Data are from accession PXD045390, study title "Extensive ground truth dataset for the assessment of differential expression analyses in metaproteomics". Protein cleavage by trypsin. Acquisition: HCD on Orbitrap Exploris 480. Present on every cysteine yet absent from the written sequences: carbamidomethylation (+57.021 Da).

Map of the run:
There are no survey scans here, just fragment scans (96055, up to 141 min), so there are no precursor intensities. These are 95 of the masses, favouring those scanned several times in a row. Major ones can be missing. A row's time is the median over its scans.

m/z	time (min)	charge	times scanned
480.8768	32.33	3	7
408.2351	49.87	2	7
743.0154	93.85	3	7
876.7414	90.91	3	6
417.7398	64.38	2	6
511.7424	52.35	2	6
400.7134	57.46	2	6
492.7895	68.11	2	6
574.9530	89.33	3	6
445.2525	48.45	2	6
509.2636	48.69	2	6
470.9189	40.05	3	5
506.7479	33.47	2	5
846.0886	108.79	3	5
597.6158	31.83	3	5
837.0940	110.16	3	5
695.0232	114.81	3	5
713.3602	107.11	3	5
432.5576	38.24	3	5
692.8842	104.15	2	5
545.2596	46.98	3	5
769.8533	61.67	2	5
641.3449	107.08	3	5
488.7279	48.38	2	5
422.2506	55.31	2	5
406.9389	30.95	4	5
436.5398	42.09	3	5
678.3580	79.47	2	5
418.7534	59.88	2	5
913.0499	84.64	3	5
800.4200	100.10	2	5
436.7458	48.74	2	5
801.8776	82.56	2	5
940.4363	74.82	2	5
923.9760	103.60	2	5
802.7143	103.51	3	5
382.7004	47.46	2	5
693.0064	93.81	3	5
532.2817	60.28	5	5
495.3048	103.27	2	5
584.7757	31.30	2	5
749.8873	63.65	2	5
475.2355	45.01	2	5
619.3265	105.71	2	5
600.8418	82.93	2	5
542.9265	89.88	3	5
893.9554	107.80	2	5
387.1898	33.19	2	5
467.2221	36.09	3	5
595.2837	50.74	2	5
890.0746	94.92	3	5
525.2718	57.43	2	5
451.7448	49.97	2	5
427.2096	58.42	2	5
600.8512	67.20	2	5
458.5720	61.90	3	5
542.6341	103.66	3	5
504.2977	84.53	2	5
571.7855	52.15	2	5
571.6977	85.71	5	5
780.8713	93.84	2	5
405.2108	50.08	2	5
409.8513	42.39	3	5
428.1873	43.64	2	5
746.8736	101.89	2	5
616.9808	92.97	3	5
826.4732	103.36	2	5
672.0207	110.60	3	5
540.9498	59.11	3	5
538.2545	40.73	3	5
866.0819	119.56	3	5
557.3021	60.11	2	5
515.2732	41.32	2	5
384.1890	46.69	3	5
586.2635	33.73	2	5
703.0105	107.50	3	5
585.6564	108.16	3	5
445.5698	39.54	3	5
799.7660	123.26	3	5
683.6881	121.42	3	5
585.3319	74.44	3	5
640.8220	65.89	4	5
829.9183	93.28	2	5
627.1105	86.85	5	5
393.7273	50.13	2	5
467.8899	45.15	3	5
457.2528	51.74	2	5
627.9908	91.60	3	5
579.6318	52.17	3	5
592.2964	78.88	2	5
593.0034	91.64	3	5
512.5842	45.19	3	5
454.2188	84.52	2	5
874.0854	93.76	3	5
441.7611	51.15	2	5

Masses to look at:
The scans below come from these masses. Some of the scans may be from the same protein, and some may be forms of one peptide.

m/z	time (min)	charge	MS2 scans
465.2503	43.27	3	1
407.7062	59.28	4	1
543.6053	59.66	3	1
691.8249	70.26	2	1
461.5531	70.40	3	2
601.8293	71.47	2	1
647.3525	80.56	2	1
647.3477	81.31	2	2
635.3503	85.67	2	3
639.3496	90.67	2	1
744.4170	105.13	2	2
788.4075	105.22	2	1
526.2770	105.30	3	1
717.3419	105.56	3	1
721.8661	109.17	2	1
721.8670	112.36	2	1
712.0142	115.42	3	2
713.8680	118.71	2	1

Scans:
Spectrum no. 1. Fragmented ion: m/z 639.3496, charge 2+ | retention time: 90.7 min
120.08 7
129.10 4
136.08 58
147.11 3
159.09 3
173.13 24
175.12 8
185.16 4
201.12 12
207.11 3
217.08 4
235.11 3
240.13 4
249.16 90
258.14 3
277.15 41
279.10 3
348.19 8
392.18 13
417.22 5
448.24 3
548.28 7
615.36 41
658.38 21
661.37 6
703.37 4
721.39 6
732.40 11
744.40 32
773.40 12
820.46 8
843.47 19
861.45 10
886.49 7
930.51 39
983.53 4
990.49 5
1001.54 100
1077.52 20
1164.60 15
Sequence: LYASVEPMVLR
Certainty: 0.99
Close rivals: none
Marked peaks:
| m/z | ion |
|---|---|
| 136.08 | immonium Y |
| 175.12 | y1 |
| 207.11 | int YA-CO |
| 235.11 | int YA |
| 240.13 | int ASV-H2O |
| 249.16 | a2 |
| 258.14 | int ASV |
| 277.15 | b2 |
| 348.19 | b3 |
| 417.22 | b4-H2O |
| 615.36 | y5 |
| 744.40 | y6 |
| 843.47 | y7 |
| 930.51 | y8 |
| 983.53 | y9-H2O |
| 990.49 | b9 |
| 1001.54 | y9 |
| 1164.60 | y10 |

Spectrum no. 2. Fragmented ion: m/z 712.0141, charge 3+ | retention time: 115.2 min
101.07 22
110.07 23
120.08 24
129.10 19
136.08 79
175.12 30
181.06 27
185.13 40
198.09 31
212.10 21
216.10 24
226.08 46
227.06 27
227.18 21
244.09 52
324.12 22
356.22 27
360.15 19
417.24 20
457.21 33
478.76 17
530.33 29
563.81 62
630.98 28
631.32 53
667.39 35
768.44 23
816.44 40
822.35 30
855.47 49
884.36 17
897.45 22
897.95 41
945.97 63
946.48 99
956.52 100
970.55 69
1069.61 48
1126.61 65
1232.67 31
Sequence: QDPPFDMAYITSTHLLER
Certainty: 0.99
Close rivals: none
Marked peaks:
| m/z | ion |
|---|---|
| 101.07 | a1 |
| 110.07 | immonium H |
| 120.08 | immonium F |
| 136.08 | immonium Y |
| 175.12 | y1 |
| 216.10 | a2 |
| 226.08 | b2-H2O |
| 227.06 | b2-NH3 |
| 227.18 | int LL |
| 244.09 | b2 |
| 324.12 | b3-NH3 |
| 356.22 | int LLE |
| 417.24 | y3 |
| 457.21 | int DPPF |
| 478.76 | y8++ |
| 530.33 | y4 |
| 630.98 | y16+++ |
| 631.32 | y16+++ isotope |
| 667.39 | y5 |
| 768.44 | y6 |
| 855.47 | y7 |
| 884.36 | b8-H2O |
| 897.45 | y15++ |
| 897.95 | y15++ isotope |
| 945.97 | y16++ |
| 946.48 | y16++ isotope |
| 956.52 | y8 |
| 1069.61 | y9 |
| 1232.67 | y10 |

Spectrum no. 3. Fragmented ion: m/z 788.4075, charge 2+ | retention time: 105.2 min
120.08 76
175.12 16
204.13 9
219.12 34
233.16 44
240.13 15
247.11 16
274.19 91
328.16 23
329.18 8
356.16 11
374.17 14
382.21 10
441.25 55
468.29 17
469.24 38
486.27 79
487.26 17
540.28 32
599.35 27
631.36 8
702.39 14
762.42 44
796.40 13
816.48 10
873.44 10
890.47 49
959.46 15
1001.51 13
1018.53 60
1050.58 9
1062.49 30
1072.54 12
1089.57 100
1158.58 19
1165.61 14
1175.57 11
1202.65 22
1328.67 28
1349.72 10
Sequence: EPFIAQQYLPDVR
Certainty: 0.99
Close rivals: none
Marked peaks:
| m/z | ion |
|---|---|
| 120.08 | immonium F |
| 175.12 | y1 |
| 274.19 | y2 |
| 356.16 | b3-H2O |
| 374.17 | b3 |
| 486.27 | y4 |
| 540.28 | b5-H2O |
| 599.35 | y5 |
| 762.42 | y6 |
| 796.40 | b7-H2O |
| 873.44 | y7-NH3 |
| 890.47 | y7 |
| 959.46 | b8-H2O |
| 1001.51 | y8-NH3 |
| 1018.53 | y8 |
| 1072.54 | b9-H2O |
| 1089.57 | y9 |
| 1202.65 | y10 |
| 1349.72 | y11 |

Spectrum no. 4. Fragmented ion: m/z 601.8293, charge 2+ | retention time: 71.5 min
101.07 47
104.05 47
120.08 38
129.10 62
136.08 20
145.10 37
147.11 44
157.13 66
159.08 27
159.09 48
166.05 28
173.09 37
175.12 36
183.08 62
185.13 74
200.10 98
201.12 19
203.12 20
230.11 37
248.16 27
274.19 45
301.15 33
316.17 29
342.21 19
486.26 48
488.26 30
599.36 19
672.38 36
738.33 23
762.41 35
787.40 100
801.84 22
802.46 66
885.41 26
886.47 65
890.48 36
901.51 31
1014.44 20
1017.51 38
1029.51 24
Against scan 3, this peptide measures about 373.16 Da lighter. The peaks in common include that scan's y1, y2, y4, y6 and y7.
Sequence: IAQQYLPDVR
Certainty: 0.99
Close rivals: none
Marked peaks:
| m/z | ion |
|---|---|
| 101.07 | immonium Q |
| 136.08 | immonium Y |
| 157.13 | a2 |
| 175.12 | y1 |
| 185.13 | b2 |
| 274.19 | y2 |
| 486.26 | y4 |
| 762.41 | y6 |
| 890.48 | y7 |

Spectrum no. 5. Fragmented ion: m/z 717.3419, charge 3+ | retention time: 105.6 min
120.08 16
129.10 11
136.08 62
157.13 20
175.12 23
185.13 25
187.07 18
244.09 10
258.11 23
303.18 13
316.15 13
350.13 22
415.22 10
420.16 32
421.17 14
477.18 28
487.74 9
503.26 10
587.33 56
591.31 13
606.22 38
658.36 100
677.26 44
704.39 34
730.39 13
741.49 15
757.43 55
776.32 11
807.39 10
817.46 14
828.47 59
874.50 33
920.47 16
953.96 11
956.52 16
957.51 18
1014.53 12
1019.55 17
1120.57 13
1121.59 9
Against scan 2, the neutral mass is about 15.98 Da heavier. Shared peaks include scan 2's b2, y1 and y8. Shifted by that mass, divided by the ion's charge: scan 2's y16++ to 953.96.
Sequence: QDPPFDM(+15.99)AYITSTHLLER
Certainty: 0.60
Close rivals: none
Marked peaks:
| m/z | ion |
|---|---|
| 120.08 | immonium F |
| 136.08 | immonium Y |
| 175.12 | y1 |
| 244.09 | b2 |
| 421.17 | b4-NH3 |
| 953.96 | y16++ |
| 956.52 | y8 |
| 957.51 | y8 isotope |
Further peaks fit a co-eluting peptide: SDLVVIEFPSEAK (2+), giving b3 316.15, b4 415.22, y7 807.39, y8 920.47, y9 1019.55

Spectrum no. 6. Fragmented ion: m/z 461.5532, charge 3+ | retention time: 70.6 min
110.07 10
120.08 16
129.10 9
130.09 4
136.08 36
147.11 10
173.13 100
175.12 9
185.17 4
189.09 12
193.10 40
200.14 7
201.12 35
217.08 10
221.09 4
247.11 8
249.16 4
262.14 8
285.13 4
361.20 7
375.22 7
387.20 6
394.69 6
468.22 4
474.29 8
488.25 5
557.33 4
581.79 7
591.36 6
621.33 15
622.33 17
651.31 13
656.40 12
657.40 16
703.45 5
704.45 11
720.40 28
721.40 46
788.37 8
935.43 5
Sequence: GYNLFHYTPDR
Certainty: 0.99
Close rivals: none
Marked peaks:
| m/z | ion |
|---|---|
| 110.07 | immonium H |
| 120.08 | immonium F |
| 136.08 | immonium Y |
| 175.12 | y1 |
| 193.10 | a2 |
| 221.09 | b2 |
| 387.20 | y3 |
| 394.69 | y6++ |
| 468.22 | y7++ |
| 488.25 | y4 |
| 581.79 | y9++ |
| 651.31 | y5 |
| 788.37 | y6 |
| 935.43 | y7 |

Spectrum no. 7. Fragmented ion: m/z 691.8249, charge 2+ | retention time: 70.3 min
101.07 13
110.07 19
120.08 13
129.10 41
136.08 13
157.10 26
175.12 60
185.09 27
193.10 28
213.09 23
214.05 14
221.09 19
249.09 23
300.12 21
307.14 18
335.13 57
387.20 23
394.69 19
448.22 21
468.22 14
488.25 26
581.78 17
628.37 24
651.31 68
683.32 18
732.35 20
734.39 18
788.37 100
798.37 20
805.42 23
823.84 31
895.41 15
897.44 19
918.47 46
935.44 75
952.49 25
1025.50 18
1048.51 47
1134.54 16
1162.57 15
Same neutral mass as scan 6, in a different charge state and at about the same time. The peaks in common include that scan's y3, y4, y5, y6, y6++, y7, y7++ and y9++.
Sequence: GYNLFHYTPDR
Certainty: 0.99
Close rivals: none
Marked peaks:
| m/z | ion |
|---|---|
| 110.07 | immonium H |
| 120.08 | immonium F |
| 136.08 | immonium Y |
| 175.12 | y1 |
| 185.09 | int PD-CO |
| 193.10 | a2 |
| 213.09 | int PD |
| 221.09 | b2 |
| 307.14 | a3 |
| 335.13 | b3 |
| 387.20 | y3 |
| 394.69 | y6++ |
| 448.22 | b4 |
| 468.22 | y7++ |
| 488.25 | y4 |
| 581.78 | y9++ |
| 651.31 | y5 |
| 683.32 | precursor-NH3++ |
| 732.35 | b6 |
| 788.37 | y6 |
| 895.41 | b7 |
| 935.44 | y7 |
| 1162.57 | y9 |

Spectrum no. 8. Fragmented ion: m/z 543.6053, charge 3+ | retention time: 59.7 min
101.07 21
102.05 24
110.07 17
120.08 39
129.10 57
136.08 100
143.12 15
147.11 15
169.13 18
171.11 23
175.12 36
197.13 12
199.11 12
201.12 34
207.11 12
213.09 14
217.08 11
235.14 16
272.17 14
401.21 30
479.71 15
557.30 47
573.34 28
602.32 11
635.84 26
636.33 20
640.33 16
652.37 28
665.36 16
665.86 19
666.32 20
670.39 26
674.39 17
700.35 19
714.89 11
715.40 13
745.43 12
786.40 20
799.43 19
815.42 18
Sequence: DLKGDHYELGVPER via the M+1 peak
Certainty: 0.99
Close rivals: none
Marked peaks:
| m/z | ion |
|---|---|
| 102.05 | immonium E |
| 110.07 | immonium H |
| 136.08 | immonium Y |
| 143.12 | int LG-CO |
| 169.13 | int VP-CO |
| 171.11 | int LG |
| 175.12 | y1 |
| 197.13 | int VP |
| 199.11 | b4-NH3++ |
| 201.12 | a2 |
| 401.21 | y3 |
| 479.71 | b8++ |
| 557.30 | y5 |
| 652.37 | y6-H2O |
| 666.32 | b6 |
| 670.39 | y6 |
| 700.35 | y12++ |
| 799.43 | y7 |

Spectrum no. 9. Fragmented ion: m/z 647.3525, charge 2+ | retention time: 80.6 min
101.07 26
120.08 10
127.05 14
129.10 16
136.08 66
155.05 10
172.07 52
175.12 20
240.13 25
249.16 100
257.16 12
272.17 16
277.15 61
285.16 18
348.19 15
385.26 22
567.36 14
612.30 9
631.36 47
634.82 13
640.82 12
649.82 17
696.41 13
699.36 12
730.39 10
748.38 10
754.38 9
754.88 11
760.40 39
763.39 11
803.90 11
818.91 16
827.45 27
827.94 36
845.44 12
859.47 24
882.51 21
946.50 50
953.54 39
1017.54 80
Relative to scan 1, this peptide measures about 16.01 Da heavier. Shared peaks include that scan's b2, b3 and y1. Shifted by that mass: scan 1's y5 to 631.36, y7 to 859.47, y8 to 946.50, y9 to 1017.54.
Sequence: LYASVEPM(+15.99)VLR
Certainty: 0.90
Close rivals: none
Marked peaks:
| m/z | ion |
|---|---|
| 136.08 | immonium Y |
| 175.12 | y1 |
| 249.16 | a2 |
| 277.15 | b2 |
| 348.19 | b3 |
| 567.36 | y5-CH4SO |
| 631.36 | y5 |
| 696.41 | y6-CH4SO |
| 859.47 | y7 |
| 882.51 | y8-CH4SO |
| 946.50 | y8 |
| 953.54 | y9-CH4SO |
| 1017.54 | y9 |

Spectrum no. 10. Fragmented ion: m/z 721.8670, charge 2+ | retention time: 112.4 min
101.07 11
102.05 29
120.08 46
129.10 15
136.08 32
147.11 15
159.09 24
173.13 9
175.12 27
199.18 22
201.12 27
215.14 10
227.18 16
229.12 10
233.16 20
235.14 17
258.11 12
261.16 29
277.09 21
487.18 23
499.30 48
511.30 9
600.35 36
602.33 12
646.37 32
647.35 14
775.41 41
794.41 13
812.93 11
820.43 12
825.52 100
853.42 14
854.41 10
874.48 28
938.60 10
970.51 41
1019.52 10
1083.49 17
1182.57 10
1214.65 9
Sequence: IFVTEFSDLM(+15.99)PK
Certainty: 0.90
Close rivals: none
Marked peaks:
| m/z | ion |
|---|---|
| 102.05 | immonium E |
| 120.08 | immonium F |
| 129.10 | y1-H2O |
| 147.11 | y1 |
| 233.16 | a2 |
| 261.16 | b2 |
| 853.42 | y7 |
| 1083.49 | y9 |
| 1182.57 | y10 |

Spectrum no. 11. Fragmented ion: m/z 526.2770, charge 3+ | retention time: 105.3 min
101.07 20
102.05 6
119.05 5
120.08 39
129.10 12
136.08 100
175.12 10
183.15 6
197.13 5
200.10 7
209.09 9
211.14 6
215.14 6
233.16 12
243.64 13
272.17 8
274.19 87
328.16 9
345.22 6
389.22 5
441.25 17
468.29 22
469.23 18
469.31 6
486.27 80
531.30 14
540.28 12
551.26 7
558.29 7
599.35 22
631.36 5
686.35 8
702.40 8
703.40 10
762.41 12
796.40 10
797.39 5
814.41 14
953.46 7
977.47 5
Sequence: EPFIAQQYLPDVR via the M+1 peak
Certainty: 0.99
Close rivals: none
Marked peaks:
| m/z | ion |
|---|---|
| 101.07 | immonium Q |
| 102.05 | a1 |
| 120.08 | immonium F |
| 136.08 | immonium Y |
| 175.12 | y1 |
| 183.15 | int LP-CO |
| 200.10 | int AQ |
| 209.09 | b2-H2O |
| 211.14 | int LP |
| 243.64 | y4++ |
| 274.19 | y2 |
| 328.16 | int AQQ |
| 389.22 | y3 |
| 486.27 | y4 |
| 540.28 | b5-H2O |
| 558.29 | b5 |
| 599.35 | y5 |
| 686.35 | b6 |
| 762.41 | y6 |
| 796.40 | b7-H2O |
| 814.41 | b7 |
| 977.47 | b8 |

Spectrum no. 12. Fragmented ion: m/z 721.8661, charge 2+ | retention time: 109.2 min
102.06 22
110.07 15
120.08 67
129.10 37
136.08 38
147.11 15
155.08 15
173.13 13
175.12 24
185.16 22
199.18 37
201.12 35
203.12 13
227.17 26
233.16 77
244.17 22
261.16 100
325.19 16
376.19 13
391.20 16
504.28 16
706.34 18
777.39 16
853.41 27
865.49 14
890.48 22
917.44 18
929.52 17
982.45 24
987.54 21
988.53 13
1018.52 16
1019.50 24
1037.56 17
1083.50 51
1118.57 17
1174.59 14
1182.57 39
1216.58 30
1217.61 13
The same precursor as scan 10, but 3 min earlier. Recurring here: scan 10's b2, y1, y7, y9 and y10.
Sequence: IFVTEFSDLM(+15.99)PK
Certainty: 0.99
Close rivals: none
Marked peaks:
| m/z | ion |
|---|---|
| 102.06 | immonium E |
| 120.08 | immonium F |
| 129.10 | y1-H2O |
| 147.11 | y1 |
| 173.13 | int VT-CO |
| 201.12 | int VT |
| 233.16 | a2 |
| 244.17 | y2 |
| 261.16 | b2 |
| 391.20 | y3 |
| 504.28 | y4 |
| 706.34 | y6 |
| 853.41 | y7 |
| 982.45 | y8 |
| 1019.50 | y9-CH4SO |
| 1083.50 | y9 |
| 1118.57 | y10-CH4SO |
| 1182.57 | y10 |

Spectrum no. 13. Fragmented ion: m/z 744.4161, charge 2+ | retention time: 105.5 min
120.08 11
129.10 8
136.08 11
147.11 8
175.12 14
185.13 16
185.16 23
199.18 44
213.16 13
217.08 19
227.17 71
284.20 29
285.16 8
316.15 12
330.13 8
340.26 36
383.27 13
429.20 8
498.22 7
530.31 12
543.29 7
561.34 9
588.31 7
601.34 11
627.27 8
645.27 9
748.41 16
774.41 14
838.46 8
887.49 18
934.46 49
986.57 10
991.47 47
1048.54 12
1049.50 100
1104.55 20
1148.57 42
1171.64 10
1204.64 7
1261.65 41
Sequence: IILVDGEFAGAINR
Certainty: 0.99
Close rivals: none
Marked peaks:
| m/z | ion |
|---|---|
| 120.08 | immonium F |
| 175.12 | y1 |
| 185.13 | int AI |
| 185.16 | int LV-CO |
| 199.18 | a2 |
| 213.16 | int LV |
| 227.17 | b2 |
| 340.26 | b3 |
| 530.31 | y5 |
| 601.34 | y6 |
| 748.41 | y7 |
| 887.49 | b8 |
| 1049.50 | y10 |
| 1148.57 | y11 |
| 1261.65 | y12 |

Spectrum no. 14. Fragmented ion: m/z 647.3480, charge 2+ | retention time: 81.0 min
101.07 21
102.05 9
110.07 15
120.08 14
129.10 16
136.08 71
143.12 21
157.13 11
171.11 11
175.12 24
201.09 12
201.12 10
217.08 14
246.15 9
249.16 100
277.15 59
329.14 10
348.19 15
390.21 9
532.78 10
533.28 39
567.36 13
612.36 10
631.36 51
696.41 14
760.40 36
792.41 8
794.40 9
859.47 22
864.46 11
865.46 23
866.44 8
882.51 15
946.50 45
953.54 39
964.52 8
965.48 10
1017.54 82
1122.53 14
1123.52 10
The same precursor as scan 9 and at about the same time. The peaks in common include scan 9's b2, b3, y1, y5, y7, y8 and y9.
Sequence: LYASVEPM(+15.99)VLR
Certainty: 0.99
Close rivals: none
Marked peaks:
| m/z | ion |
|---|---|
| 102.05 | immonium E |
| 136.08 | immonium Y |
| 175.12 | y1 |
| 249.16 | a2 |
| 277.15 | b2 |
| 348.19 | b3 |
| 567.36 | y5-CH4SO |
| 631.36 | y5 |
| 696.41 | y6-CH4SO |
| 760.40 | y6 |
| 859.47 | y7 |
| 882.51 | y8-CH4SO |
| 946.50 | y8 |
| 953.54 | y9-CH4SO |
| 1017.54 | y9 |

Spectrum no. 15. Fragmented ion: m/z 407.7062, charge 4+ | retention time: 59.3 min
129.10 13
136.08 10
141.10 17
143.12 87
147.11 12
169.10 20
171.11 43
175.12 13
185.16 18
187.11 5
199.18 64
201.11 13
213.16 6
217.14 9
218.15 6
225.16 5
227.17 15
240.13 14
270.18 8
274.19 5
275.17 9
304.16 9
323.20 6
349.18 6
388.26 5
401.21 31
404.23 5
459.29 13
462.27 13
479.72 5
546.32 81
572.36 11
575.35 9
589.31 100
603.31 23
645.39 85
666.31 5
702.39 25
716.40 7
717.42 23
Sequence: DLKGDHYELGVPER
Certainty: 0.90
Close rivals: none
Marked peaks:
| m/z | ion |
|---|---|
| 136.08 | immonium Y |
| 175.12 | y1 |
| 201.11 | y3++ |
| 304.16 | y2 |
| 401.21 | y3 |
| 479.72 | b8++ |
| 666.31 | b6 |
Further peaks fit a co-eluting peptide: GLVSALGAK (2+), giving y1 147.11, b2 171.11, y2 218.15, b3 270.18, y3 275.17, y4 388.26, y5 459.29, y6 546.32, y7 645.39

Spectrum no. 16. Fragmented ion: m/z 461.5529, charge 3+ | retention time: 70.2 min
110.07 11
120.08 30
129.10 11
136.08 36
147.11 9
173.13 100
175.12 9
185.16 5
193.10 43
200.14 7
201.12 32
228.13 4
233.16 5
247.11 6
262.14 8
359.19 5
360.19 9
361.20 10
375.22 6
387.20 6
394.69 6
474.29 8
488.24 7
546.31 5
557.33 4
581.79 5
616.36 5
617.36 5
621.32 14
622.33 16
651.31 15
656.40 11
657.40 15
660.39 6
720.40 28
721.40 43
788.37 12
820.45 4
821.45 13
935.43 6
The same precursor as scan 6 and at about the same time. Recurring here: scan 6's y1, y3, y4, y5, y6, y6++, y7 and y9++.
Sequence: GYNLFHYTPDR
Certainty: 0.99
Close rivals: none
Marked peaks:
| m/z | ion |
|---|---|
| 110.07 | immonium H |
| 120.08 | immonium F |
| 136.08 | immonium Y |
| 175.12 | y1 |
| 193.10 | a2 |
| 387.20 | y3 |
| 394.69 | y6++ |
| 488.24 | y4 |
| 581.79 | y9++ |
| 651.31 | y5 |
| 788.37 | y6 |
| 935.43 | y7 |
Further peaks fit a co-eluting peptide: SLVM(+15.99)VLDK (2+), giving y1 147.11, b2 201.12, y2 262.14, y3 375.22, y4 474.29, y5 621.32, y6 720.40

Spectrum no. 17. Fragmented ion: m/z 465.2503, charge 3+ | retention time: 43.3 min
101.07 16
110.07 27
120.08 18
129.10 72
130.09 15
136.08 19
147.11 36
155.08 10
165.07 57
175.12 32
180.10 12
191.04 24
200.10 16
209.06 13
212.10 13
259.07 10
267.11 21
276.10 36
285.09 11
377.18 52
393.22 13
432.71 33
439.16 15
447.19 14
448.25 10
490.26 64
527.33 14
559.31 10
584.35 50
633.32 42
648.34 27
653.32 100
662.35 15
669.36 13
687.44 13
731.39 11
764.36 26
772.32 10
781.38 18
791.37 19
Sequence: IHAAPSALGQTEAK
Certainty: 0.90
Close rivals: none
Marked peaks:
| m/z | ion |
|---|---|
| 101.07 | immonium Q |
| 110.07 | immonium H |
| 129.10 | y1-H2O |
| 130.09 | y1-NH3 |
| 147.11 | y1 |
| 393.22 | b4 |
| 448.25 | y4 |
| 633.32 | y6 |
| 648.34 | b7 |
Further peaks fit a co-eluting peptide: M(+15.99)QYLSDR (2+), giving y1 175.12, b2 276.10, y3 377.18, b3 439.16, y4 490.26, y5 653.32, y6 781.38

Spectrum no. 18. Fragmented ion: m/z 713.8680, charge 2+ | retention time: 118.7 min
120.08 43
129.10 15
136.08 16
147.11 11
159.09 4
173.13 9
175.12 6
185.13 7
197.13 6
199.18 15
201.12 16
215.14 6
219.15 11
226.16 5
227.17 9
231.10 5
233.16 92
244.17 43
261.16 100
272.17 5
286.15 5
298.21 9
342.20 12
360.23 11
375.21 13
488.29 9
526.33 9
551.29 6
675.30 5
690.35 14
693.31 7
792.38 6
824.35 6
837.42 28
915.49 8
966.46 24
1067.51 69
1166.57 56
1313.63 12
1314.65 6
Against scan 12, the neutral mass is about 16.00 Da lighter. Recurring here: scan 12's b2, y1 and y2. Shifted by that mass: that scan's y3 to 375.21, y4 to 488.29, y6 to 690.35, y7 to 837.42, y8 to 966.46.
Sequence: IFVTEFSDLMPK
Certainty: 0.99
Close rivals: none
Marked peaks:
| m/z | ion |
|---|---|
| 120.08 | immonium F |
| 129.10 | y1-H2O |
| 147.11 | y1 |
| 173.13 | int VT-CO |
| 201.12 | int VT |
| 226.16 | y2-H2O |
| 231.10 | int TE |
| 233.16 | a2 |
| 244.17 | y2 |
| 261.16 | b2 |
| 360.23 | b3 |
| 375.21 | y3 |
| 488.29 | y4 |
| 690.35 | y6 |
| 837.42 | y7 |
| 966.46 | y8 |
| 1067.51 | y9 |
| 1166.57 | y10 |
| 1313.63 | y11 |

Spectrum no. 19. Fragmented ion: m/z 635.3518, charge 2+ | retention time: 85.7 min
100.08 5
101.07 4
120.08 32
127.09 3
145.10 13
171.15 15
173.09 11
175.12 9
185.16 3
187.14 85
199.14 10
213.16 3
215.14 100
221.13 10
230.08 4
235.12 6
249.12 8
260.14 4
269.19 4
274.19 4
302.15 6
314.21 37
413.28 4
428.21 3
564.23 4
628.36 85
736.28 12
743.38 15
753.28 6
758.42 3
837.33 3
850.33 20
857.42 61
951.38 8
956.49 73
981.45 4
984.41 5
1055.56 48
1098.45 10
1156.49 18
Sequence: TLVVNDPAWVR
Certainty: 0.99
Close rivals: none
Marked peaks:
| m/z | ion |
|---|---|
| 171.15 | int VV-CO |
| 175.12 | y1 |
| 185.16 | int LV-CO |
| 187.14 | a2 |
| 199.14 | int VV |
| 213.16 | int LV |
| 215.14 | b2 |
| 230.08 | int ND |
| 274.19 | y2 |
| 314.21 | b3 |
| 413.28 | b4 |
| 628.36 | y5 |
| 743.38 | y6 |
| 857.42 | y7 |
| 956.49 | y8 |
| 1055.56 | y9 |

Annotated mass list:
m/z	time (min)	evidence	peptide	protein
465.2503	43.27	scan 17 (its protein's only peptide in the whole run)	IHAAPSALGQTEAK	GGDEF/EAL sensory box protein (Q1MEQ0) (rests on one peptide)
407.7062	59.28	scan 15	DLKGDHYELGVPER	gshB
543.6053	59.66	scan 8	DLKGDHYELGVPER via the M+1 peak	gshB
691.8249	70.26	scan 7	GYNLFHYTPDR	gshB
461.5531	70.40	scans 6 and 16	GYNLFHYTPDR	gshB
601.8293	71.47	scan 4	IAQQYLPDVR	gshB
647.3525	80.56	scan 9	LYASVEPM(+15.99)VLR	gshB
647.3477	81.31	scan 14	LYASVEPM(+15.99)VLR	gshB
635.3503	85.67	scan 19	TLVVNDPAWVR	gshB
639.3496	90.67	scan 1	LYASVEPMVLR	gshB
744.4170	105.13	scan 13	IILVDGEFAGAINR	gshB
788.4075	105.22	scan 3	EPFIAQQYLPDVR	gshB
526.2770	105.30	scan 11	EPFIAQQYLPDVR via the M+1 peak	gshB
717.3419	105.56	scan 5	QDPPFDM(+15.99)AYITSTHLLER (uncertain)	gshB, if the peptide is right
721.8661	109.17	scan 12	IFVTEFSDLM(+15.99)PK	gshB
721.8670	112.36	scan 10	IFVTEFSDLM(+15.99)PK	gshB
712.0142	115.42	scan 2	QDPPFDMAYITSTHLLER	gshB
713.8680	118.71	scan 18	IFVTEFSDLMPK	gshB

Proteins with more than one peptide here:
- Scans 1, 2, 3, 4, 6, 7, 8, 9, 10, 11, 12, 13, 14, 15, 16, 18 and 19: 9 peptides of Glutathione synthetase (gshB, Q1MMH4, Rhizobium johnstonii). These scans cover residues 35-45, 53-77, 90-107, 112-122, 128-139, 195-207 and 213-226 of its 315 residues. Scan 5 may belong here too.